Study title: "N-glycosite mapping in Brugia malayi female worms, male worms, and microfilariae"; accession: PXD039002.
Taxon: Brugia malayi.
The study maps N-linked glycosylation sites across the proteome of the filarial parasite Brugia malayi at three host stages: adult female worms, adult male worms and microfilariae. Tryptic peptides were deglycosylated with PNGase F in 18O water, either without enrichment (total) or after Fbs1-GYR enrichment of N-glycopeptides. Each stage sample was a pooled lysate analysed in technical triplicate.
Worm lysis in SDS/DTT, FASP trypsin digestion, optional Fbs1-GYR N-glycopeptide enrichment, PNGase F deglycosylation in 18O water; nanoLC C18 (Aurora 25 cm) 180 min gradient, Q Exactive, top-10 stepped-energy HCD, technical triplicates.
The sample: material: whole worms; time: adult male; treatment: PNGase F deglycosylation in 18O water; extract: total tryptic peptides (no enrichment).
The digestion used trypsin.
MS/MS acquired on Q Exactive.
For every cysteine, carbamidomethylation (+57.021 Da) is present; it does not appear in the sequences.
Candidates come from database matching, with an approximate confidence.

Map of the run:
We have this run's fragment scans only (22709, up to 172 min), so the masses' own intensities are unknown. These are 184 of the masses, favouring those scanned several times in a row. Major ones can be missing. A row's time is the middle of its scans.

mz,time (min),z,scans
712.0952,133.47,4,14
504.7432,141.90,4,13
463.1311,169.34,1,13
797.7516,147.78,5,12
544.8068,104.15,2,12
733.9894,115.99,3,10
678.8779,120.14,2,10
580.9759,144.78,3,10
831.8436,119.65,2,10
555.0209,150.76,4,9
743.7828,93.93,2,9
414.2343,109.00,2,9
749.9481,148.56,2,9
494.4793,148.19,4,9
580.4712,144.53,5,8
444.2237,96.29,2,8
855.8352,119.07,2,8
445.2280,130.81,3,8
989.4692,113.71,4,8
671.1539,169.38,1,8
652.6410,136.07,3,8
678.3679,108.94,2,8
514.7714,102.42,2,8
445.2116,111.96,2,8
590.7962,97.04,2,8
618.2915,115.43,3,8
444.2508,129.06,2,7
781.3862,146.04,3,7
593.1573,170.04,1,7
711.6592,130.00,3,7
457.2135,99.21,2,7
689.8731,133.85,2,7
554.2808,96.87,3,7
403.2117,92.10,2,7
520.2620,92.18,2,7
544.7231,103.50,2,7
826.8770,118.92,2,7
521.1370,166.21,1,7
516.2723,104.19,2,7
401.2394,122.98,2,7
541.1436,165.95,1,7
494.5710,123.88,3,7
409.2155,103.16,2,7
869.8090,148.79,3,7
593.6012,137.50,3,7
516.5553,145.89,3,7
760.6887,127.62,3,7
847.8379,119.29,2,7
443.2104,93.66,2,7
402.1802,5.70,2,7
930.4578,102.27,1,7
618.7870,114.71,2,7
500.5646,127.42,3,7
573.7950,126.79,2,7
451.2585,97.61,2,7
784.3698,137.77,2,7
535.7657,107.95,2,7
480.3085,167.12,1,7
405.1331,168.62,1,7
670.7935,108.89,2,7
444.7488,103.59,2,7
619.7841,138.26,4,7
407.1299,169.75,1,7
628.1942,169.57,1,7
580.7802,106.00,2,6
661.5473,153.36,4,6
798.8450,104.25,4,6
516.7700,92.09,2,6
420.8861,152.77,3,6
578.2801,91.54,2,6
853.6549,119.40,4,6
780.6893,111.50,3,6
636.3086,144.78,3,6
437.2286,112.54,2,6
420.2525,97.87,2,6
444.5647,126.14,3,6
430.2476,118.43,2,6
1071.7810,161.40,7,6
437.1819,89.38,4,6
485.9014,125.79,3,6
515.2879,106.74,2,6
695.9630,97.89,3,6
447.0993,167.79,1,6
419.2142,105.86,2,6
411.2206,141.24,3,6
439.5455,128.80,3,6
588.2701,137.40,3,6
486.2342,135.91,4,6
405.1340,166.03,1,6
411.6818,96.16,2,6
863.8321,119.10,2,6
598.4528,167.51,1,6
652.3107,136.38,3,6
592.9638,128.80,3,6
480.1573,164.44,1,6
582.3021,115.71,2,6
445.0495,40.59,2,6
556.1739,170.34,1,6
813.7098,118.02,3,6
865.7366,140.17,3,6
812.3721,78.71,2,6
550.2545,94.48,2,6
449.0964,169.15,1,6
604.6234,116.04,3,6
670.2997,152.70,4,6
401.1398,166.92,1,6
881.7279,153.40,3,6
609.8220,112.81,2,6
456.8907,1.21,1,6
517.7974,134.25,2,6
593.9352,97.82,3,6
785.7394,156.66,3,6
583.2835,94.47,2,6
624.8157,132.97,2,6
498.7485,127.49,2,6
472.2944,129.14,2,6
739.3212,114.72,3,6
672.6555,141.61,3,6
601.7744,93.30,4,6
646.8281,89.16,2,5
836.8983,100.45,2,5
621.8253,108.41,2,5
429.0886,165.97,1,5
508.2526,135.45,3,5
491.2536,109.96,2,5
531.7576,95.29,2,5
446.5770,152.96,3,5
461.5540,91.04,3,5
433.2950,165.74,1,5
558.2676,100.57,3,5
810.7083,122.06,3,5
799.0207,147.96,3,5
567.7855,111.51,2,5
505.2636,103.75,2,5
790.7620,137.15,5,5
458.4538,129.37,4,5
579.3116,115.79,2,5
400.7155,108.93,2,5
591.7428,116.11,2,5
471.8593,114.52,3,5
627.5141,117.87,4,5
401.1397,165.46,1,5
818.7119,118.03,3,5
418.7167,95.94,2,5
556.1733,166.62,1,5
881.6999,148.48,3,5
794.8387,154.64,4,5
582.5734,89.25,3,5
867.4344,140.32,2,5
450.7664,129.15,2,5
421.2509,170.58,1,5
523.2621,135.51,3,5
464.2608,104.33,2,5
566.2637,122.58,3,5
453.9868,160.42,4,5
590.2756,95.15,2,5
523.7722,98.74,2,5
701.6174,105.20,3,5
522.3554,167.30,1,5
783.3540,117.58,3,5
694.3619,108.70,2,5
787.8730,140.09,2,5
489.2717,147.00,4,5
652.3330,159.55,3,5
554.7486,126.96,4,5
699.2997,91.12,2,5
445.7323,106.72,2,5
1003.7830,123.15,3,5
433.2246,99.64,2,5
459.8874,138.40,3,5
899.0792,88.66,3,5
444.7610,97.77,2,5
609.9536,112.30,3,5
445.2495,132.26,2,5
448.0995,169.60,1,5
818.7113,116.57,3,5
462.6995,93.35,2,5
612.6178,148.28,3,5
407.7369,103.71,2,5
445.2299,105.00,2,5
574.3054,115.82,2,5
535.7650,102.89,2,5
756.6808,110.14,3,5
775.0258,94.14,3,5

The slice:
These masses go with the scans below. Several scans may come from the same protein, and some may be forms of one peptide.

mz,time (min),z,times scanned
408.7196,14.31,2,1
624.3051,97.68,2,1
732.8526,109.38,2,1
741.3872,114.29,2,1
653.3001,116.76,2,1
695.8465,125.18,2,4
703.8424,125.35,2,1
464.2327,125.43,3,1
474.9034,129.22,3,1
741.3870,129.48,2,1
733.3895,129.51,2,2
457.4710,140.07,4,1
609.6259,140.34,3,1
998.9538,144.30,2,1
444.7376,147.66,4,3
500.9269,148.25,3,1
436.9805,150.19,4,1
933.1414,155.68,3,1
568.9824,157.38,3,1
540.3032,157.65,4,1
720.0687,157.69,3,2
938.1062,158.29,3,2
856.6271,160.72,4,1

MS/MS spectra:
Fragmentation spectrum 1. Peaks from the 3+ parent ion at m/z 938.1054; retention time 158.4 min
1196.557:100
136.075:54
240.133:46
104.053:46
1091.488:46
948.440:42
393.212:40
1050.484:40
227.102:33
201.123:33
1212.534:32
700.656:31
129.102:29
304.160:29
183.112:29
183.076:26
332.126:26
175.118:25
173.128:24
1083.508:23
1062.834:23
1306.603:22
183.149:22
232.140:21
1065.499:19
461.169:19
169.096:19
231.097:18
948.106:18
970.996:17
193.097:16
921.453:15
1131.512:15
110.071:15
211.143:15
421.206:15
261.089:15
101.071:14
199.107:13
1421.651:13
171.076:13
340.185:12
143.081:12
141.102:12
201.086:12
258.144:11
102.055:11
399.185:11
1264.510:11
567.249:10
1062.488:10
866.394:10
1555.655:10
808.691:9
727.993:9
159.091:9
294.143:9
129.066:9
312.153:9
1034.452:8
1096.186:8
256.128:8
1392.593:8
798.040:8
Peak identities: 175.12 -> y1 +R, 304.16 -> y2 +E, 1034.45 -> y8, 1264.51 -> y10 +DD, 1392.59 -> y11 +K, 1555.66 -> y12 +Y, 1091.49 -> y17^2, 1196.56 -> y19^2 +PL, 1306.60 -> y21^2 +GY, 201.12 -> b2 +VT, 258.14 -> b3 +G, 421.21 -> b4 +Y, 183.11 -> b2-H2O, 240.13 -> b3-H2O, 173.13 -> a2, 393.21 -> a4, 340.19 -> internal LPE, 101.07 -> Q immonium, 102.06 -> E immonium, 104.05 -> M immonium, 136.08 -> Y immonium, 159.09 -> W immonium
Sequence: VTGYPLPEITWYKDDQMLNEDER (strong, 90%)

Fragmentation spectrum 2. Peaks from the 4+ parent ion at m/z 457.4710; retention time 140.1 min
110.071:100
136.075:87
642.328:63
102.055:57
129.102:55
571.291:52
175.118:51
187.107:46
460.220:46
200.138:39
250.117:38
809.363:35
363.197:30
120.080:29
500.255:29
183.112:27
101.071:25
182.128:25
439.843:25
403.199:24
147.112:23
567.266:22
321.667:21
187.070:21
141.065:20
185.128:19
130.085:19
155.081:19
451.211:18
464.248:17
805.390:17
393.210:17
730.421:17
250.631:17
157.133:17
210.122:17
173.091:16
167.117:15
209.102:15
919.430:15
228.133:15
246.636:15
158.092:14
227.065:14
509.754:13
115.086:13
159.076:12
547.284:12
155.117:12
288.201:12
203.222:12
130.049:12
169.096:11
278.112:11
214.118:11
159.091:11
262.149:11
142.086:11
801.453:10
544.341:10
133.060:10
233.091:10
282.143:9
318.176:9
Peak identities: 175.12 -> y1 +R, 262.15 -> y2 +S, 363.20 -> y3 +T, 500.26 -> y4 +H, 250.63 -> y4^2, 571.29 -> y5 +A, 642.33 -> y6 +A, 321.67 -> y6^2, 805.39 -> y7 +Y, 403.20 -> y7^2, 919.43 -> y8 +N, 460.22 -> y8^2, 509.75 -> y9^2 +V, 567.27 -> y10^2 +D, 393.21 -> b3 +KYT, 464.25 -> b4 +A, 809.36 -> b7 +TED, 158.09 -> y1-NH3, 451.21 -> y8-H2O^2, 547.28 -> b5-H2O, 155.08 -> internal TA-H2O, 173.09 -> internal TA, 209.10 -> internal AH, 214.12 -> internal VN, 250.12 -> internal NY-CO, 278.11 -> internal NY, 102.06 -> E immonium, 110.07 -> H immonium, 136.08 -> Y immonium
Sequence: KYTATEDVNYAAHTSR (very strong, 99%)

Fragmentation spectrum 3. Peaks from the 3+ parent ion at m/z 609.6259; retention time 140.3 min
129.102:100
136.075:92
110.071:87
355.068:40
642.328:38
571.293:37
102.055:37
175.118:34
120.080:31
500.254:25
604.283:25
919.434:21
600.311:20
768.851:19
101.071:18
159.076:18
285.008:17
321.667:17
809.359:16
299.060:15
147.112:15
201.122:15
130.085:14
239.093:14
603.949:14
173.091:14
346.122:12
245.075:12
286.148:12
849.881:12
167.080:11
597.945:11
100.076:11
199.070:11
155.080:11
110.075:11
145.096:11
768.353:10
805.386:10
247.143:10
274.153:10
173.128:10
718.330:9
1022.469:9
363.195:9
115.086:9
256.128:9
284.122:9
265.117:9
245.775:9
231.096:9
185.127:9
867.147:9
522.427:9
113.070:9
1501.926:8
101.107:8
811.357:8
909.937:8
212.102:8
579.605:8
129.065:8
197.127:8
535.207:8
The same neutral mass as scan 2, at another charge and at about the same time. Shared peaks include scan 2's y1, y3, y4, y5, y6, y6^2, y7 and y8.
Peak identities: 175.12 -> y1 +R, 363.20 -> y3 +TS, 500.25 -> y4 +H, 571.29 -> y5 +A, 286.15 -> y5^2, 642.33 -> y6 +A, 321.67 -> y6^2, 805.39 -> y7 +Y, 919.43 -> y8 +N, 768.35 -> y14^2, 849.88 -> y15^2 +Y, 809.36 -> b7, 1022.47 -> b9 +VN, 274.15 -> b2-H2O, 101.11 -> a1, 603.95 -> prec-NH3^3, 346.12 -> internal TED, 102.06 -> E immonium, 110.07 -> H immonium, 136.08 -> Y immonium, 604.28 -> prec-NH3^3 isotope
Sequence: KYTATEDVNYAAHTSR (very strong, 99%)

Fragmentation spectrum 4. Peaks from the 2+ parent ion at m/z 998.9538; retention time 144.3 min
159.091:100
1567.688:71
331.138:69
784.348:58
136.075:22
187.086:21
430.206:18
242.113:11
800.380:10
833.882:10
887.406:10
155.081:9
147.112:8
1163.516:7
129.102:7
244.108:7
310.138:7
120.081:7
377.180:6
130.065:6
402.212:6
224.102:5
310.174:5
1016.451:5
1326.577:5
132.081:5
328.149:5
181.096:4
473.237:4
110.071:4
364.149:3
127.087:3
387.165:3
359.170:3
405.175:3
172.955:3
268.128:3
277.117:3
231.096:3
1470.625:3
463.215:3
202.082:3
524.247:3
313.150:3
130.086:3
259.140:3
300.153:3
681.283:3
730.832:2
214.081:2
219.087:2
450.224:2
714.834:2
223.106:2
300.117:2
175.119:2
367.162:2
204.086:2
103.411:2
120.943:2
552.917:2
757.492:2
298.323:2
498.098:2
Peak identities: 147.11 -> y1 +K, 310.17 -> y2 +Y, 473.24 -> y3 +Y, 800.38 -> y6 +PTE, 887.41 -> y7 +S, 1016.45 -> y8 +E, 1163.52 -> y9 +F, 1326.58 -> y10 +Y, 1470.63 -> y12 +GS, 1567.69 -> y13 +P, 784.35 -> y13^2, 833.88 -> y14^2 +V, 331.14 -> b3 +SGW, 430.21 -> b4 +V, 129.10 -> y1-H2O, 130.09 -> y1-NH3, 402.21 -> a4, 127.09 -> internal PG-CO, 155.08 -> internal PG, 224.10 -> internal PGS-H2O, 231.10 -> internal TE, 242.11 -> internal PGS, 244.11 -> internal GW, 277.12 -> internal FE, 310.14 -> internal PTE-H2O, 328.15 -> internal PTE, 364.15 -> internal FES, 405.18 -> internal PGSY, 681.28 -> internal PGSYFE, 120.08 -> F immonium, 136.08 -> Y immonium, 159.09 -> W immonium
Sequence: SGWVPGSYFESPTEYYK (very strong, 99%)

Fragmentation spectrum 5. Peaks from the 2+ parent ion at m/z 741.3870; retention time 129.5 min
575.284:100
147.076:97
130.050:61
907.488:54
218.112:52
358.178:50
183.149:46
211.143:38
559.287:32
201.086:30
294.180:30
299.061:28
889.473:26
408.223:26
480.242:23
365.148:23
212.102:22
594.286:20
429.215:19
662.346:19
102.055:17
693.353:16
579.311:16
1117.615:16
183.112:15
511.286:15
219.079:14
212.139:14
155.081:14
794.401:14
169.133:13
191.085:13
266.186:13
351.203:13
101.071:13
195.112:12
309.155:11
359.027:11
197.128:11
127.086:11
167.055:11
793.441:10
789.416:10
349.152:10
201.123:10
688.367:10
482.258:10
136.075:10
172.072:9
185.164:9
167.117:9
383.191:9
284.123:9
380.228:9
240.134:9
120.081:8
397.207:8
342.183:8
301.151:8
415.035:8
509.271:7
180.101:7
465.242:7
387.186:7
Peak identities: 147.08 -> y1 +Q, 218.11 -> y2 +A, 365.15 -> y3 +M(+15.99), 575.28 -> y5 +PI, 688.37 -> y6 +L, 789.42 -> y7 +T, 212.10 -> b3 +GGP, 309.16 -> b4 +P, 408.22 -> b5 +V, 465.24 -> b6 +G, 594.29 -> b7 +E, 693.35 -> b8 +V, 794.40 -> b9 +T, 907.49 -> b10 +L, 1117.62 -> b12 +PI, 130.05 -> y1-NH3, 201.09 -> y2-NH3, 301.15 -> y3-CH4SO, 511.29 -> y5-CH4SO, 889.47 -> b10-H2O, 380.23 -> a5, 127.09 -> internal GP-CO, 155.08 -> internal GP, 167.12 -> internal PP-CO, 169.13 -> internal PV-CO, 183.11 -> internal VT-H2O, 183.15 -> internal LP-CO, 191.09 -> internal M(+15.99)A-CO, 195.11 -> internal PP, 197.13 -> internal PV, 201.12 -> internal VT, 211.14 -> internal LP, 219.08 -> internal M(+15.99)A, 294.18 -> internal PPV, 351.20 -> internal GPPV, 358.18 -> internal PIM(+15.99), 383.19 -> internal PVGE, 387.19 -> internal GEVT, 429.22 -> internal PIM(+15.99)A, 480.24 -> internal PPVGE, 482.26 -> internal PVGEV, 579.31 -> internal PPVGEV, 101.07 -> Q immonium, 102.06 -> E immonium
Sequence: GGPPVGEVTLPIM(+15.99)AQ (very strong, 99%)

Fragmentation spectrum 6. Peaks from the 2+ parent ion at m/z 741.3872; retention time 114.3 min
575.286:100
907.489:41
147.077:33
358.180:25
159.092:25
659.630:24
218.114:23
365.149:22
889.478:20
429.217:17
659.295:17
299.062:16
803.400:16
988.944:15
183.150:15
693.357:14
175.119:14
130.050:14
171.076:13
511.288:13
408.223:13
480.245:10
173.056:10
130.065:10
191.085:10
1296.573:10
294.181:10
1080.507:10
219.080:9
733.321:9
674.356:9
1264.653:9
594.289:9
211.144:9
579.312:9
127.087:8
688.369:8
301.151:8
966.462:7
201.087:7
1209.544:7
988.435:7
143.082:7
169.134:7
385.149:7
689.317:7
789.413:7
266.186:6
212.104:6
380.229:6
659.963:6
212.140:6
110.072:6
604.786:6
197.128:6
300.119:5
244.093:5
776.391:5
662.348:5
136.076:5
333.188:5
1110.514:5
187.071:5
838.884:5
The same precursor as scan 5, but 15 min earlier. Recurring here: that scan's b8, b10, y1, y2, y3, y5, y6 and y7.
Peak identities: 147.08 -> y1 +Q, 218.11 -> y2 +A, 365.15 -> y3 +M(+15.99), 575.29 -> y5 +PI, 688.37 -> y6 +L, 789.41 -> y7 +T, 212.10 -> b3 +GGP, 408.22 -> b5 +PV, 594.29 -> b7 +GE, 693.36 -> b8 +V, 907.49 -> b10 +TL, 1264.65 -> b13 +PIM(+15.99), 130.05 -> y1-NH3, 201.09 -> y2-NH3, 301.15 -> y3-CH4SO, 511.29 -> y5-CH4SO, 776.39 -> b9-H2O, 889.48 -> b10-H2O, 380.23 -> a5, 169.13 -> internal PV-CO, 183.15 -> internal LP-CO, 187.07 -> internal GE, 191.09 -> internal M(+15.99)A-CO, 197.13 -> internal PV, 211.14 -> internal LP, 219.08 -> internal M(+15.99)A, 294.18 -> internal PPV, 358.18 -> internal PIM(+15.99), 429.22 -> internal PIM(+15.99)A, 480.25 -> internal PPVGE, 579.31 -> internal PPVGEV
Sequence: GGPPVGEVTLPIM(+15.99)AQ (very strong, 99%)
Likely interfering peptide: WSENYENNLASR (2+), giving 175.12 -> y1, 333.19 -> y3, 674.36 -> y6, 803.40 -> y7, 966.46 -> y8, 1080.51 -> y9, 1209.54 -> y10, 1296.57 -> y11

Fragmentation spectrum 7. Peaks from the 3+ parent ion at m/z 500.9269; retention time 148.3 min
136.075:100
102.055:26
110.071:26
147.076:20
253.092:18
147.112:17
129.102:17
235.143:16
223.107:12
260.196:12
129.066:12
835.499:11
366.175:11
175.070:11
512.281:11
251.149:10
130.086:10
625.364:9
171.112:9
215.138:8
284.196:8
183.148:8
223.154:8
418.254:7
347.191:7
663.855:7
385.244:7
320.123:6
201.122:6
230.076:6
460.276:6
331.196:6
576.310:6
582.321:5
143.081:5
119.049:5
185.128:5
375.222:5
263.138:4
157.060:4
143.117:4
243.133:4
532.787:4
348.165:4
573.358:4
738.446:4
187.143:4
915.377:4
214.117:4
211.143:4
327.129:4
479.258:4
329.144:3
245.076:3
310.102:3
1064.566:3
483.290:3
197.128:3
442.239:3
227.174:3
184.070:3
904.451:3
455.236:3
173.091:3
Peak identities: 147.11 -> y1 +K, 260.20 -> y2 +L, 375.22 -> y3 +D, 512.28 -> y4 +H, 625.36 -> y5 +L, 738.45 -> y6 +I, 835.50 -> y7 +P, 418.25 -> y7^2, 1064.57 -> y9 +ND, 532.79 -> y9^2, 582.32 -> y10^2 +V, 663.86 -> y11^2 +Y, 175.07 -> b2 +SS, 129.10 -> y1-H2O, 130.09 -> y1-NH3, 157.06 -> b2-H2O, 320.12 -> b3-H2O, 147.08 -> a2, 183.15 -> internal PI-CO, 211.14 -> internal PI, 214.12 -> internal VN, 223.15 -> internal LH-CO, 227.17 -> internal IL, 230.08 -> internal ND, 235.14 -> internal YV-CO, 251.15 -> internal LH, 253.09 -> internal HD, 263.14 -> internal YV, 327.13 -> internal NDP, 329.14 -> internal VND, 366.18 -> internal LHD, 479.26 -> internal ILHD, 576.31 -> internal PILHD, 110.07 -> H immonium, 136.08 -> Y immonium
Sequence: SSYVNDPILHDLK (very strong, 99%)

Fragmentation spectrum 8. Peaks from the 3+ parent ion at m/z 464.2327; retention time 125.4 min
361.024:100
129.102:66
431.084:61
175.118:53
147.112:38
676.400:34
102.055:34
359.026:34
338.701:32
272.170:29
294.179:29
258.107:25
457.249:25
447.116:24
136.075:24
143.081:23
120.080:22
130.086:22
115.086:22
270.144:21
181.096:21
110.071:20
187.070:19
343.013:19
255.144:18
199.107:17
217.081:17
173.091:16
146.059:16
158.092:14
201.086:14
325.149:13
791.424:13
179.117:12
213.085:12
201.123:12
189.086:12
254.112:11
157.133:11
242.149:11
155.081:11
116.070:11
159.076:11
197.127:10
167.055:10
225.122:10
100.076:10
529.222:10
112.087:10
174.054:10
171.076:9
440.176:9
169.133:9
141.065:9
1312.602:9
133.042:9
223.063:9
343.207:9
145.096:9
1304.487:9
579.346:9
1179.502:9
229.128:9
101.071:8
Peak identities: 147.11 -> y1 +K, 294.18 -> y2 +F, 579.35 -> y5 +TAI, 676.40 -> y6 +P, 338.70 -> y6^2, 791.42 -> y7 +D, 201.09 -> b2 +EA, 529.22 -> b6, 129.10 -> y1-H2O, 130.09 -> y1-NH3, 254.11 -> b3-H2O, 325.15 -> b4-H2O, 440.18 -> b5-H2O, 102.06 -> a1, 173.09 -> a2, 258.11 -> internal AAD, 270.14 -> internal PTA, 120.08 -> F immonium
Sequence: EAAADAADPTAIFK (very strong, 99%)

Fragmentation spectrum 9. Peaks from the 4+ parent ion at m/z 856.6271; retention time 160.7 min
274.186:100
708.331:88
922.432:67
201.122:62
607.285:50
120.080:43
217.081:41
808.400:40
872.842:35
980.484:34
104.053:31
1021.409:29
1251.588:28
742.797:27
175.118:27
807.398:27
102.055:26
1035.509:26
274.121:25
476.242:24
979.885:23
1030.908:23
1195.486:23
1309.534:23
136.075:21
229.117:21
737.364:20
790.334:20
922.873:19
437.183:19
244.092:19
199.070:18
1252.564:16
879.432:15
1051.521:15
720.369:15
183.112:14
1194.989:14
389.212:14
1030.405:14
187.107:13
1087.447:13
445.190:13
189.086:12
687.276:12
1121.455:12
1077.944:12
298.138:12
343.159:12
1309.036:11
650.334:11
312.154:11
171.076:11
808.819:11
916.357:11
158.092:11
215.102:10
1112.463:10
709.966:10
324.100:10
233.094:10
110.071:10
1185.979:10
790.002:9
Peak identities: 175.12 -> y1 +R, 274.19 -> y2 +V, 389.21 -> y3 +D, 476.24 -> y4 +S, 607.29 -> y5 +M, 708.33 -> y6 +T, 807.40 -> y7 +V, 922.43 -> y8 +D, 1035.51 -> y9 +L, 1251.59 -> y11 +SE, 229.12 -> b2 +DI, 343.16 -> b3 +N, 1112.46 -> b9, 742.80 -> b12^2 +EQD, 872.84 -> b14^2 +ME, 979.89 -> b16^2 +VD, 1030.41 -> b17^2 +T, 687.28 -> b17^3, 1194.99 -> b20^2 +ISE, 1309.04 -> b22^2 +LD, 158.09 -> y1-NH3, 1021.41 -> b17-H2O^2, 1077.94 -> b18-H2O^2, 1121.46 -> b19-H2O^2, 1185.98 -> b20-H2O^2, 201.12 -> a2, 187.11 -> internal VD-CO, 189.09 -> internal DT-CO, 199.07 -> internal DT-H2O, 215.10 -> internal VD, 217.08 -> internal DT, 233.09 -> internal TM, 244.09 -> internal NE, 445.19 -> internal EVDT, 102.06 -> E immonium, 104.05 -> M immonium, 110.07 -> H immonium, 1030.91 -> b17^2 isotope, 1195.49 -> b20^2 isotope, 1309.53 -> b22^2 isotope
Sequence: DINEMKEHDEQDMEVDTISELDVTMSDVR (very strong, 99%)

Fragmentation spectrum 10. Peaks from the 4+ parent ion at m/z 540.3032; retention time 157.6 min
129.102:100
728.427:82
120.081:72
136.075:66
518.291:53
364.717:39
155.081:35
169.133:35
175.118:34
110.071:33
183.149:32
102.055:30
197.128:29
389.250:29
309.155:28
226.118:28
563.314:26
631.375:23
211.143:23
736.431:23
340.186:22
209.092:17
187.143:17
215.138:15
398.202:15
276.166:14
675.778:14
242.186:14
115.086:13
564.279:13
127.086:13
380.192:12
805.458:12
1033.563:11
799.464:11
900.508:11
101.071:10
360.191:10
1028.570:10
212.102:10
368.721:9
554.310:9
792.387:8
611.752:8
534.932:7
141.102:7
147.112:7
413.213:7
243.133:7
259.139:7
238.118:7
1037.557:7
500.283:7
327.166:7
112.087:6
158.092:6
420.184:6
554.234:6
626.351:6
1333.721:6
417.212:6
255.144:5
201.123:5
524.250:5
Peak identities: 175.12 -> y1 +R, 276.17 -> y2 +T, 389.25 -> y3 +I, 518.29 -> y4 +E, 631.38 -> y5 +L, 728.43 -> y6 +P, 364.72 -> y6^2, 799.46 -> y7 +A, 900.51 -> y8 +T, 1028.57 -> y10 +GA, 563.31 -> y11^2 +P, 242.19 -> b2 +LK, 805.46 -> b7, 1033.56 -> b9 +VE, 158.09 -> y1-NH3, 259.14 -> y2-NH3, 500.28 -> y4-H2O, 554.31 -> y11-H2O^2, 211.14 -> b4-NH3^2, 127.09 -> internal PG-CO, 155.08 -> internal PG, 169.13 -> internal PV-CO, 187.14 -> internal IT-CO, 197.13 -> internal PV, 215.14 -> internal IT, 226.12 -> internal PGA, 243.13 -> internal LE, 327.17 -> internal PGAT, 340.19 -> internal PLE, 360.19 -> internal PVY, 398.20 -> internal PGATA, 417.21 -> internal PVYG, 564.28 -> internal PVYGF, 102.06 -> E immonium, 112.09 -> R-NH3 immonium, 120.08 -> F immonium, 136.08 -> Y immonium
Sequence: LKPVYGFVEPGATAPLEITR (very strong, 99%)

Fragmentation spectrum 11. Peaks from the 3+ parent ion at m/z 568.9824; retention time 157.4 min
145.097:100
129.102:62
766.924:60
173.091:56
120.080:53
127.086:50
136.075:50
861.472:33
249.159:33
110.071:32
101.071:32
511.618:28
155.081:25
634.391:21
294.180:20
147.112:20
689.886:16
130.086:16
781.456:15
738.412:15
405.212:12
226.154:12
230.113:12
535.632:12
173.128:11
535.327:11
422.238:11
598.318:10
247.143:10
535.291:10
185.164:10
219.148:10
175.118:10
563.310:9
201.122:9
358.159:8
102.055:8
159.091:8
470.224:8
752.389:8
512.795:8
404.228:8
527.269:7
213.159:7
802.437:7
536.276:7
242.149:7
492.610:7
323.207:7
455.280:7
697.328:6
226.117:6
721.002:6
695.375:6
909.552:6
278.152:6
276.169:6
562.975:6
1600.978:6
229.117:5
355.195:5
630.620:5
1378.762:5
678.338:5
Peak identities: 147.11 -> y1 +K, 294.18 -> y2 +F, 422.24 -> y3 +Q, 535.33 -> y4 +I, 634.39 -> y5 +V, 781.46 -> y6 +F, 909.55 -> y7 +K, 455.28 -> y7^2, 512.80 -> y8^2 +D, 1378.76 -> y11 +PKE, 689.89 -> y11^2, 738.41 -> y12^2 +P, 492.61 -> y12^3, 766.92 -> y13^2 +G, 511.62 -> y13^3, 802.44 -> y14^2 +A, 173.09 -> b2 +TA, 230.11 -> b3 +G, 536.28 -> b10^2, 129.10 -> y1-H2O, 130.09 -> y1-NH3, 276.17 -> y2-H2O, 404.23 -> y3-H2O, 405.21 -> y3-NH3, 155.08 -> b2-H2O, 535.29 -> b6-NH3, 527.27 -> b10-H2O^2, 145.10 -> a2, 562.98 -> prec-H2O^3, 563.31 -> prec-NH3^3, 185.16 -> internal VI-CO, 213.16 -> internal VI, 219.15 -> internal FV-CO, 226.12 -> internal AGP, 226.15 -> internal PK, 242.15 -> internal IQ, 247.14 -> internal FV, 323.21 -> internal PPK, 355.20 -> internal PKE, 470.22 -> internal PKED, 598.32 -> internal PKEDK, 101.07 -> Q immonium, 102.06 -> E immonium, 120.08 -> F immonium
Sequence: TAGPPKEDKFVIQFK (very strong, 99%)

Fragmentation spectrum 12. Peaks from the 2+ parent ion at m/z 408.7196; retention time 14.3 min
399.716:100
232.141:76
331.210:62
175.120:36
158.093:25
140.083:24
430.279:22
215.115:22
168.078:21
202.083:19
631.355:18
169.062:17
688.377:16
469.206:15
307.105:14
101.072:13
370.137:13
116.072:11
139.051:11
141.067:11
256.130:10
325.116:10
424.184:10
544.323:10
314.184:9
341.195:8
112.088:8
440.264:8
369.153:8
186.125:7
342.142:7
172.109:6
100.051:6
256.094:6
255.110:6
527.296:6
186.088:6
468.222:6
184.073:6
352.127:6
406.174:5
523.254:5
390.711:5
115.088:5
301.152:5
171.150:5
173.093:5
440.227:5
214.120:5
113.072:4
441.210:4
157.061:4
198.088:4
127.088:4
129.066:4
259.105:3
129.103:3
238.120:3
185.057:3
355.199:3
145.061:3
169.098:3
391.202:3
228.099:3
Peak identities: 175.12 -> y1 +R, 232.14 -> y2 +G, 331.21 -> y3 +V, 430.28 -> y4 +V, 544.32 -> y5 +N, 631.36 -> y6 +S, 688.38 -> y7 +G, 186.09 -> b2 +QG, 215.12 -> y2-NH3, 314.18 -> y3-NH3, 527.30 -> y5-NH3, 168.08 -> b2-H2O, 169.06 -> b2-NH3, 255.11 -> b3-H2O, 256.09 -> b3-NH3, 369.15 -> b4-H2O, 370.14 -> b4-NH3, 468.22 -> b5-H2O, 469.21 -> b5-NH3, 101.07 -> a1, 158.09 -> a2, 399.72 -> prec-H2O^2, 145.06 -> internal GS, 184.07 -> internal SN-H2O, 186.13 -> internal NV-CO, 202.08 -> internal SN, 214.12 -> internal NV, 259.11 -> internal GSN, 301.15 -> internal SNV, 112.09 -> R-NH3 immonium
Sequence: QGSNVVGR (very strong, 99%)

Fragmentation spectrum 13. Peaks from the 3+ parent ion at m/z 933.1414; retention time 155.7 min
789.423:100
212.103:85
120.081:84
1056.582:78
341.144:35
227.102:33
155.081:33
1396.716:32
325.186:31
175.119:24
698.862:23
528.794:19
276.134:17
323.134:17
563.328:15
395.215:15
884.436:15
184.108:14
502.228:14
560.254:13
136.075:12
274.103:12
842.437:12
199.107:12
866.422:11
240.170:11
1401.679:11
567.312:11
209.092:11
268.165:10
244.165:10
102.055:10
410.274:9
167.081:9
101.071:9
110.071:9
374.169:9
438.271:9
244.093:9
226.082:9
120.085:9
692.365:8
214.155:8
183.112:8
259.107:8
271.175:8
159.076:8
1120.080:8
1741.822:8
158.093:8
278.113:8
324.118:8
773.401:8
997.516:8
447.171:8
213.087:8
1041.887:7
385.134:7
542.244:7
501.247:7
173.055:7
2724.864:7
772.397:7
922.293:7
Peak identities: 175.12 -> y1 +R, 563.33 -> y4 +FQI, 692.37 -> y5 +E, 789.42 -> y6 +P, 395.22 -> y6^2, 1056.58 -> y9 +PGI, 528.79 -> y9^2, 1396.72 -> y12 +PNE, 698.86 -> y12^2, 560.25 -> b5, 884.44 -> b8 +PNI, 997.52 -> b9 +L, 1401.68 -> b12 +EFQ, 1741.82 -> b15 +PNE, 158.09 -> y1-NH3, 271.18 -> y2-NH3, 772.40 -> y6-NH3, 183.11 -> b2-H2O, 542.24 -> b5-H2O, 866.42 -> b8-H2O, 155.08 -> internal PG, 184.11 -> internal PN-CO, 199.11 -> internal EP-CO, 209.09 -> internal EP-H2O, 212.10 -> internal PN, 226.08 -> internal NE-H2O, 227.10 -> internal EP, 244.09 -> internal NE, 268.17 -> internal PGI, 276.13 -> internal FQ, 323.13 -> internal EPN-H2O, 325.19 -> internal PNI, 341.14 -> internal EPN, 374.17 -> internal PEF, 438.27 -> internal PNIL, 447.17 -> internal SETE, 502.23 -> internal EFQP, 567.31 -> internal PNILE, 101.07 -> Q immonium, 102.06 -> E immonium, 120.08 -> F immonium
Sequence: ISETEPNILEFQPNEPGIPEFQIR (strong, 90%)

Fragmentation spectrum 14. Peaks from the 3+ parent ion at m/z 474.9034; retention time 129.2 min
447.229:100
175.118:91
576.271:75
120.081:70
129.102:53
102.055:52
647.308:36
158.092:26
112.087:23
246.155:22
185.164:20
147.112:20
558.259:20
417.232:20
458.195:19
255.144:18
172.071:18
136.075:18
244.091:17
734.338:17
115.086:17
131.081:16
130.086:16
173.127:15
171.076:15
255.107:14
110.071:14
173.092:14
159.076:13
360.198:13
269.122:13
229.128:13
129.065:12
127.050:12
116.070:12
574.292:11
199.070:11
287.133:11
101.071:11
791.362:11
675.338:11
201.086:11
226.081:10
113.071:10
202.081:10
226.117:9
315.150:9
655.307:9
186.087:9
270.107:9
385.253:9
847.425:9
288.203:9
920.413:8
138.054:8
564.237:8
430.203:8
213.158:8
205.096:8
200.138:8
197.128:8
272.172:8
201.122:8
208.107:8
Peak identities: 175.12 -> y1 +R, 246.16 -> y2 +A, 360.20 -> y3 +N, 447.23 -> y4 +S, 576.27 -> y5 +E, 647.31 -> y6 +A, 734.34 -> y7 +S, 791.36 -> y8 +G, 655.31 -> y12^2, 847.43 -> b8, 158.09 -> y1-NH3, 229.13 -> y2-NH3, 430.20 -> y4-NH3, 558.26 -> y5-H2O, 315.15 -> y6-H2O^2, 920.41 -> y9-H2O, 131.08 -> internal SA-CO, 159.08 -> internal SA, 173.09 -> internal AE-CO, 186.09 -> internal NA, 201.09 -> internal AE, 202.08 -> internal SN, 205.10 -> internal FG, 226.08 -> internal NE-H2O, 244.09 -> internal NE, 102.06 -> E immonium, 112.09 -> R-NH3 immonium, 120.08 -> F immonium
Sequence: IKNEFGSAESNAR (very strong, 99%)

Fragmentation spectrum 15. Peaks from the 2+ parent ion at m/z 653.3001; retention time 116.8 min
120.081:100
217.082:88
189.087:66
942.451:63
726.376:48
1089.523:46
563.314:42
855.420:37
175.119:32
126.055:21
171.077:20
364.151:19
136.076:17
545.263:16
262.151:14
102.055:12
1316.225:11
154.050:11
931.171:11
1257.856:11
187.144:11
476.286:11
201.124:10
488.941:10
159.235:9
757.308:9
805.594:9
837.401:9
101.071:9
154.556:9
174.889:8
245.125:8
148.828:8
Peak identities: 175.12 -> y1 +R, 262.15 -> y2 +S, 476.29 -> y4 +TI, 563.31 -> y5 +S, 726.38 -> y6 +Y, 855.42 -> y7 +E, 942.45 -> y8 +S, 1089.52 -> y9 +F, 545.26 -> y9^2, 217.08 -> b2 +SE, 364.15 -> b3 +F, 245.13 -> y2-NH3, 837.40 -> y7-H2O, 189.09 -> a2, 201.12 -> internal IS, 102.06 -> E immonium, 120.08 -> F immonium, 136.08 -> Y immonium
Sequence: SEFSEYSTISR (very strong, 99%)

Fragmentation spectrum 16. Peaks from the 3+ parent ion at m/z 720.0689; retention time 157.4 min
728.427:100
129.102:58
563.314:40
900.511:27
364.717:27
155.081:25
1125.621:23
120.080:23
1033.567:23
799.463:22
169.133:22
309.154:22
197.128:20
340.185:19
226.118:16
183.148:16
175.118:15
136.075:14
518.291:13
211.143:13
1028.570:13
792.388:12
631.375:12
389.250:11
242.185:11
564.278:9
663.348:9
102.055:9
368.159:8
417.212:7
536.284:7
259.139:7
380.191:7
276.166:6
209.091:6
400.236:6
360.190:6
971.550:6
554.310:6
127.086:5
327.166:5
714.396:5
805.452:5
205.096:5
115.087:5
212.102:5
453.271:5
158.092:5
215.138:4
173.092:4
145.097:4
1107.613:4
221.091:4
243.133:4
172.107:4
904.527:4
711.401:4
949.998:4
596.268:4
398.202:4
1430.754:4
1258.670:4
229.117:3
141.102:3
The same neutral mass as scan 10, in a different charge state and at about the same time. The peaks in common include that scan's y4, y5, y6, y6^2, y7, y8, y10 and y11^2.
Peak identities: 175.12 -> y1 +R, 276.17 -> y2 +T, 389.25 -> y3 +I, 518.29 -> y4 +E, 631.38 -> y5 +L, 728.43 -> y6 +P, 364.72 -> y6^2, 799.46 -> y7 +A, 400.24 -> y7^2, 900.51 -> y8 +T, 971.55 -> y9 +A, 1028.57 -> y10 +G, 1125.62 -> y11 +P, 563.31 -> y11^2, 242.19 -> b2 +LK, 805.45 -> b7, 904.53 -> b8 +V, 1033.57 -> b9 +E, 1258.67 -> b12 +PGA, 1430.75 -> b14 +TA, 158.09 -> y1-NH3, 259.14 -> y2-NH3, 711.40 -> y6-NH3, 1107.61 -> y11-H2O, 554.31 -> y11-H2O^2, 950.00 -> y18-H2O^2, 211.14 -> b4-NH3^2, 714.40 -> prec-NH3^3, 127.09 -> internal PG-CO, 145.10 -> internal AT-CO, 155.08 -> internal PG, 169.13 -> internal PV-CO, 173.09 -> internal AT, 197.13 -> internal PV, 205.10 -> internal GF, 215.14 -> internal IT, 221.09 -> internal YG, 226.12 -> internal PGA, 229.12 -> internal VE, 243.13 -> internal LE, 327.17 -> internal PGAT, 340.19 -> internal PLE, 360.19 -> internal PVY, 368.16 -> internal YGF, 398.20 -> internal PGATA, 417.21 -> internal PVYG, 453.27 -> internal PLEI, 564.28 -> internal PVYGF, 663.35 -> internal PVYGFV, 102.06 -> E immonium, 120.08 -> F immonium, 136.08 -> Y immonium
Sequence: LKPVYGFVEPGATAPLEITR (very strong, 99%)

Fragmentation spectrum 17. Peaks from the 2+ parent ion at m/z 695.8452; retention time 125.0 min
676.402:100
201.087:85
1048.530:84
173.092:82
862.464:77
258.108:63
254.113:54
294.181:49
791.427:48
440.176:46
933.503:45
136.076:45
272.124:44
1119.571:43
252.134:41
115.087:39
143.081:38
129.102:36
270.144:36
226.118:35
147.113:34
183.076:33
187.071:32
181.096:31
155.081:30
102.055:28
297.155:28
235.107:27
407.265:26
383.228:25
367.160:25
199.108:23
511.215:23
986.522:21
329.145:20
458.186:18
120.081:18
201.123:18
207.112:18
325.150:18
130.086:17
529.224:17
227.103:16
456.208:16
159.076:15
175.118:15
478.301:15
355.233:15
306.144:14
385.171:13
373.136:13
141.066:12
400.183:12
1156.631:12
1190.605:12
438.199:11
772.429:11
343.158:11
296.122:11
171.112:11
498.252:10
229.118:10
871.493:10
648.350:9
Same neutral mass as scan 8, at another charge and at about the same time. Recurring here: scan 8's b2, b6, y1, y2, y6 and y7.
Peak identities: 147.11 -> y1 +K, 294.18 -> y2 +F, 407.27 -> y3 +I, 478.30 -> y4 +A, 676.40 -> y6 +PT, 791.43 -> y7 +D, 862.46 -> y8 +A, 933.50 -> y9 +A, 1048.53 -> y10 +D, 1119.57 -> y11 +A, 1190.61 -> y12 +A, 201.09 -> b2 +EA, 272.12 -> b3 +A, 343.16 -> b4 +A, 458.19 -> b5 +D, 529.22 -> b6 +A, 129.10 -> y1-H2O, 130.09 -> y1-NH3, 183.08 -> b2-H2O, 254.11 -> b3-H2O, 325.15 -> b4-H2O, 440.18 -> b5-H2O, 511.22 -> b6-H2O, 102.06 -> a1, 173.09 -> a2, 115.09 -> internal AA-CO, 143.08 -> internal AA, 159.08 -> internal AD-CO, 171.11 -> internal PT-CO, 181.10 -> internal PT-H2O, 187.07 -> internal AD, 199.11 -> internal PT, 252.13 -> internal PTA-H2O, 258.11 -> internal AAD, 270.14 -> internal PTA, 329.15 -> internal AAAD, 373.14 -> internal DAAD, 383.23 -> internal PTAI, 385.17 -> internal ADPT, 120.08 -> F immonium
Sequence: EAAADAADPTAIFK (very strong, 99%)

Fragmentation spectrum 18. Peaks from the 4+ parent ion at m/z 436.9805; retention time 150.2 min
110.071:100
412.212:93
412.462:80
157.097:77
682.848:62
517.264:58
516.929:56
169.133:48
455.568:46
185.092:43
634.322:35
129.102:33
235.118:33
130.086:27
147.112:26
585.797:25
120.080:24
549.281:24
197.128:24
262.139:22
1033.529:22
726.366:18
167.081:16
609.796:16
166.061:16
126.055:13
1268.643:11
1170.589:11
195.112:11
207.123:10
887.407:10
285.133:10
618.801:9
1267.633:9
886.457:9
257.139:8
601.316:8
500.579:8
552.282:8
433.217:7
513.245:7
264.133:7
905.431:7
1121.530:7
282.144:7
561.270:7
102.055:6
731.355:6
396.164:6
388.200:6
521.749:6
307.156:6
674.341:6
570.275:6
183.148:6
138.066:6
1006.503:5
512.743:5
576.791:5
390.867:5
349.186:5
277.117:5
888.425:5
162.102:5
Peak identities: 147.11 -> y1 +K, 262.14 -> y2 +D, 601.32 -> y5 +PLE, 886.46 -> y7 +ER, 1033.53 -> y8 +F, 517.26 -> y8^2, 1170.59 -> y9 +H, 585.80 -> y9^2, 390.87 -> y9^3, 1267.63 -> y10 +P, 634.32 -> y10^2, 682.85 -> y11^2 +P, 455.57 -> y11^3, 726.37 -> y12^2 +S, 516.93 -> y13^3 +P, 549.28 -> y14^3 +P, 412.21 -> y14^4, 197.13 -> b2 +VP, 129.10 -> y1-H2O, 130.09 -> y1-NH3, 576.79 -> y9-H2O^2, 674.34 -> y11-NH3^2, 169.13 -> a2, 157.10 -> internal PS-CO, 167.08 -> internal PS-H2O, 185.09 -> internal PS, 195.11 -> internal PP, 207.12 -> internal PH-CO, 235.12 -> internal PH, 257.14 -> internal HF-CO, 264.13 -> internal PPS-H2O, 277.12 -> internal FE, 282.14 -> internal PPS, 285.13 -> internal HF, 433.22 -> internal FER, 570.28 -> internal HFER, 102.06 -> E immonium, 110.07 -> H immonium, 120.08 -> F immonium, 412.46 -> y14^4 isotope, 1268.64 -> y10 isotope
Sequence: VPPSPPHFERPLEDK (very strong, 99%)

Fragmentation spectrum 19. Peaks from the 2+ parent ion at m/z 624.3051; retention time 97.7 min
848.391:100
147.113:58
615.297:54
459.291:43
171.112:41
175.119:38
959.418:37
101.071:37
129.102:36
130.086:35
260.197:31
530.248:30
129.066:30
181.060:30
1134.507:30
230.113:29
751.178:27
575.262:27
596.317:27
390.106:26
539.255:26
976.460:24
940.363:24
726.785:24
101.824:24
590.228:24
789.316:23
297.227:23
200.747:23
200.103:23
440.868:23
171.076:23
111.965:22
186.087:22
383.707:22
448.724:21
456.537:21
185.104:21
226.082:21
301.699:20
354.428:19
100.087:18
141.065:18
Peak identities: 147.11 -> y1 +K, 260.20 -> y2 +L, 459.29 -> y4 +AQ, 848.39 -> y7 +NCD, 976.46 -> y8 +Q, 539.26 -> y9^2 +T, 1134.51 -> y10 +G, 171.11 -> b2 +LG, 789.32 -> b7, 129.10 -> y1-H2O, 130.09 -> y1-NH3, 959.42 -> y8-NH3, 530.25 -> y9-H2O^2, 615.30 -> prec-H2O^2, 200.10 -> internal AQ, 230.11 -> internal TQ, 390.11 -> internal NCD, 101.07 -> Q immonium
Sequence: LGTQNCDAQLK (very strong, 99%)

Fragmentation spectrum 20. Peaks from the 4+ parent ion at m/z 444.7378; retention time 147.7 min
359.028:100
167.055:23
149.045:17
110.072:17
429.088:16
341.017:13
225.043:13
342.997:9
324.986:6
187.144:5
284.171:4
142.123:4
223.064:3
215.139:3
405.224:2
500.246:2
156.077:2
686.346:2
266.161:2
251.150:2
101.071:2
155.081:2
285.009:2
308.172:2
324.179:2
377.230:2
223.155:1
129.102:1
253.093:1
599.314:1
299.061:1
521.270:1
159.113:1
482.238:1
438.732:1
Peak identities: 284.17 -> y2 +HK, 500.25 -> y4 +TD, 599.31 -> y5 +V, 686.35 -> y6 +S, 521.27 -> y14^3, 215.14 -> b2 +IT, 129.10 -> y1-H2O, 266.16 -> y2-H2O, 482.24 -> y4-H2O, 187.14 -> a2, 101.07 -> Q immonium, 110.07 -> H immonium
Sequence: ITPGIHLETQSVTDHK (strong, 90%)

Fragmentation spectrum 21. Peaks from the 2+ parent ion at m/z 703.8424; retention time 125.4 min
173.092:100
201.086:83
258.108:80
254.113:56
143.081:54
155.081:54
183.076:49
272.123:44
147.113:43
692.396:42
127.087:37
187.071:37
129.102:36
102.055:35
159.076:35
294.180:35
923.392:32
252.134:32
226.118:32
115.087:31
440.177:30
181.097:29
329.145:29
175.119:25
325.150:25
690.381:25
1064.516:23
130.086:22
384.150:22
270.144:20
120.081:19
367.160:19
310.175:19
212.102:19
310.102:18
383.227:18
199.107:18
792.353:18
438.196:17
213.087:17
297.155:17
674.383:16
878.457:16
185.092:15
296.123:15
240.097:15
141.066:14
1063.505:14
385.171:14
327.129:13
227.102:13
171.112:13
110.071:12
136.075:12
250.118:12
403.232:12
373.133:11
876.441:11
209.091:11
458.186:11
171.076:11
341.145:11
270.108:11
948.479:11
Relative to scan 8, the neutral mass is about 15.99 Da heavier. The peaks in common include that scan's b2, y1 and y2. Shifted by that mass: scan 8's y6 to 692.40.
Peak identities: 147.11 -> y1 +K, 294.18 -> y2 +F, 692.40 -> y6, 878.46 -> y8 +AD, 1064.52 -> y10 +DA, 201.09 -> b2 +EA, 272.12 -> b3 +A, 458.19 -> b5 +AD, 129.10 -> y1-H2O, 130.09 -> y1-NH3, 674.38 -> y6-H2O, 183.08 -> b2-H2O, 254.11 -> b3-H2O, 325.15 -> b4-H2O, 440.18 -> b5-H2O, 102.06 -> a1, 173.09 -> a2, 258.11 -> internal AAD, 329.15 -> internal AAAD, 373.13 -> internal DAAD, 120.08 -> F immonium
Sequence: EAAADAADP(+15.99)TAIFK (moderate, 70%)

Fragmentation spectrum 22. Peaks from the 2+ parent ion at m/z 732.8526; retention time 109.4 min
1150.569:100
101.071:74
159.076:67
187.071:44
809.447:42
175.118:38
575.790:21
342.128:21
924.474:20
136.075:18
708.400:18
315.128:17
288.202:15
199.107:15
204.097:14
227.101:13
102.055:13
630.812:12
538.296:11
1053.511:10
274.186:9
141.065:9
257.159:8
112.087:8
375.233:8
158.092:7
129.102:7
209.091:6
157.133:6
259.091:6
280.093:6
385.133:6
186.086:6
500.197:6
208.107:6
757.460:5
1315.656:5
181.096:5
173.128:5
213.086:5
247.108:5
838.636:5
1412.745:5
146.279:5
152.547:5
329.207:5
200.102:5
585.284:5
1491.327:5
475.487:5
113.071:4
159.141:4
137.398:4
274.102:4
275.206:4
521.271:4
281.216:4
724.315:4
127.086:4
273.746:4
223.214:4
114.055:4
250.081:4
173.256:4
Peak identities: 175.12 -> y1 +R, 274.19 -> y2 +V, 375.23 -> y3 +T, 538.30 -> y4 +Y, 708.40 -> y6 +GI, 809.45 -> y7 +T, 924.47 -> y8 +D, 1053.51 -> y9 +E, 1150.57 -> y10 +P, 575.79 -> y10^2, 187.07 -> b2 +DA, 315.13 -> b3 +Q, 158.09 -> y1-NH3, 257.16 -> y2-NH3, 521.27 -> y4-NH3, 630.81 -> y11-H2O^2, 159.08 -> a2, 199.11 -> internal PE-CO, 200.10 -> internal AQ, 209.09 -> internal PE-H2O, 227.10 -> internal PE, 274.10 -> internal DTG, 342.13 -> internal PED, 500.20 -> internal PEDTG, 101.07 -> Q immonium, 102.06 -> E immonium, 112.09 -> R-NH3 immonium, 136.08 -> Y immonium
Sequence: DAQPEDTGIYTVR (very strong, 99%)

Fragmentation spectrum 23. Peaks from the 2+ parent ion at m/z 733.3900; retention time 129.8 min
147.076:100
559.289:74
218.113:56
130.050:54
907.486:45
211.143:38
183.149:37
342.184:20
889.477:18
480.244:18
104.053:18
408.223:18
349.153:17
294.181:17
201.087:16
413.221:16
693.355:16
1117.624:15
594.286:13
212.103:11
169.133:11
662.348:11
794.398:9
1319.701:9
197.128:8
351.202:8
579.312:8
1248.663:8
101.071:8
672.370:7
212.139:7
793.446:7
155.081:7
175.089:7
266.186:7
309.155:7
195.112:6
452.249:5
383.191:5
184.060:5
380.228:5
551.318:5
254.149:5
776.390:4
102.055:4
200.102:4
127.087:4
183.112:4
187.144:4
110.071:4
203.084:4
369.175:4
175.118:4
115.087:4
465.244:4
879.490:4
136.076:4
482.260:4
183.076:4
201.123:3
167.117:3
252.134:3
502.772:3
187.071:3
Relative to scan 5, the neutral mass is about 15.99 Da lighter. Shared peaks include that scan's b6, b7, b8, b9, b10, b12, y1 and y2. Shifted by that mass: scan 5's y3 to 349.15, y5 to 559.29, y6 to 672.37.
Peak identities: 147.08 -> y1 +Q, 218.11 -> y2 +A, 349.15 -> y3 +M, 559.29 -> y5 +PI, 672.37 -> y6 +L, 212.10 -> b3 +GGP, 309.16 -> b4 +P, 408.22 -> b5 +V, 465.24 -> b6 +G, 594.29 -> b7 +E, 693.36 -> b8 +V, 794.40 -> b9 +T, 907.49 -> b10 +L, 1117.62 -> b12 +PI, 1248.66 -> b13 +M, 1319.70 -> b14 +A, 130.05 -> y1-NH3, 200.10 -> y2-H2O, 201.09 -> y2-NH3, 776.39 -> b9-H2O, 889.48 -> b10-H2O, 380.23 -> a5, 879.49 -> a10, 127.09 -> internal GP-CO, 155.08 -> internal GP, 167.12 -> internal PP-CO, 169.13 -> internal PV-CO, 175.09 -> internal MA-CO, 183.11 -> internal VT-H2O, 183.15 -> internal LP-CO, 187.07 -> internal GE, 195.11 -> internal PP, 197.13 -> internal PV, 201.12 -> internal VT, 203.08 -> internal MA, 211.14 -> internal LP, 252.13 -> internal GPP, 254.15 -> internal PVG, 294.18 -> internal PPV, 342.18 -> internal PIM, 351.20 -> internal GPPV, 383.19 -> internal PVGE, 413.22 -> internal PIMA, 480.24 -> internal PPVGE, 482.26 -> internal PVGEV, 579.31 -> internal PPVGEV, 101.07 -> Q immonium, 102.06 -> E immonium, 104.05 -> M immonium
Sequence: GGPPVGEVTLPIMAQ (very strong, 99%)

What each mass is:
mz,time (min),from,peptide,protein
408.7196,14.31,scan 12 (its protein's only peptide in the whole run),QGSNVVGR,Bma-asb-1 (rests on one peptide)
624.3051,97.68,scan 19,LGTQNCDAQLK,Immunoglobulin I-set domain containing protein (A0A4E9FFJ6)
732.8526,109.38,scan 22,DAQPEDTGIYTVR,Immunoglobulin I-set domain containing protein (A0A4E9FFJ6)
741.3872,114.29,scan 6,GGPPVGEVTLPIM(+15.99)AQ,Major sperm protein (A0A1S0T0C8)
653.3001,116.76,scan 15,SEFSEYSTISR,Immunoglobulin I-set domain containing protein (A0A4E9FFJ6)
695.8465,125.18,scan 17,EAAADAADPTAIFK,Major sperm protein (A0A1S0T0C8)
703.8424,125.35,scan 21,EAAADAADP(+15.99)TAIFK (uncertain),"Major sperm protein (A0A1S0T0C8), if the peptide is right"
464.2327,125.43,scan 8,EAAADAADPTAIFK,Major sperm protein (A0A1S0T0C8)
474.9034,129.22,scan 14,IKNEFGSAESNAR,Immunoglobulin I-set domain containing protein (A0A4E9FFJ6)
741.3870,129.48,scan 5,GGPPVGEVTLPIM(+15.99)AQ,Major sperm protein (A0A1S0T0C8)
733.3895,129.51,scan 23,GGPPVGEVTLPIMAQ,Major sperm protein (A0A1S0T0C8)
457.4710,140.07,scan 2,KYTATEDVNYAAHTSR,Immunoglobulin I-set domain containing protein (A0A4E9FFJ6)
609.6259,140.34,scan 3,KYTATEDVNYAAHTSR,Immunoglobulin I-set domain containing protein (A0A4E9FFJ6)
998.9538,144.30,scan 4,SGWVPGSYFESPTEYYK,Immunoglobulin I-set domain containing protein (A0A4E9FFJ6)
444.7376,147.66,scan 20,ITPGIHLETQSVTDHK,Immunoglobulin I-set domain containing protein (A0A4E9FFJ6)
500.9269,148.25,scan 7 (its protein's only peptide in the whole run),SSYVNDPILHDLK,"Bm9184, isoform f (A0A1I9G0S9) (rests on one peptide)"
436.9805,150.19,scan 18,VPPSPPHFERPLEDK,Immunoglobulin I-set domain containing protein (A0A4E9FFJ6)
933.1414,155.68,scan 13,ISETEPNILEFQPNEPGIPEFQIR,Immunoglobulin I-set domain containing protein (A0A4E9FFJ6)
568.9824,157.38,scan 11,TAGPPKEDKFVIQFK,Major sperm protein (A0A1S0T0C8)
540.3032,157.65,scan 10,LKPVYGFVEPGATAPLEITR,Major sperm protein (A0A1S0T0C8)
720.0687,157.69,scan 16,LKPVYGFVEPGATAPLEITR,Major sperm protein (A0A1S0T0C8)
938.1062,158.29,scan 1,VTGYPLPEITWYKDDQMLNEDER,Immunoglobulin I-set domain containing protein (A0A4E9FFJ6)
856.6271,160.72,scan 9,DINEMKEHDEQDMEVDTISELDVTMSDVR,Immunoglobulin I-set domain containing protein (A0A4E9FFJ6)

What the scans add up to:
- Scans 1, 2, 3, 4, 9, 13, 14, 15, 18, 19, 20 and 22: 11 peptides of Immunoglobulin I-set domain containing protein (Bm2092, A0A4E9FFJ6). These scans cover residues 20-35, 116-132, 409-432, 449-488, 562-584, 700-725, 817-827, 830-844 and 981-996 of its 7570 residues.
- Scans 5, 6, 8, 10, 11, 16, 17 and 23: 4 peptides of Major sperm protein (Bm1_55755, A0A1S0T0C8). These scans cover residues 90-153 of its 153 residues. Scan 21 may belong here too.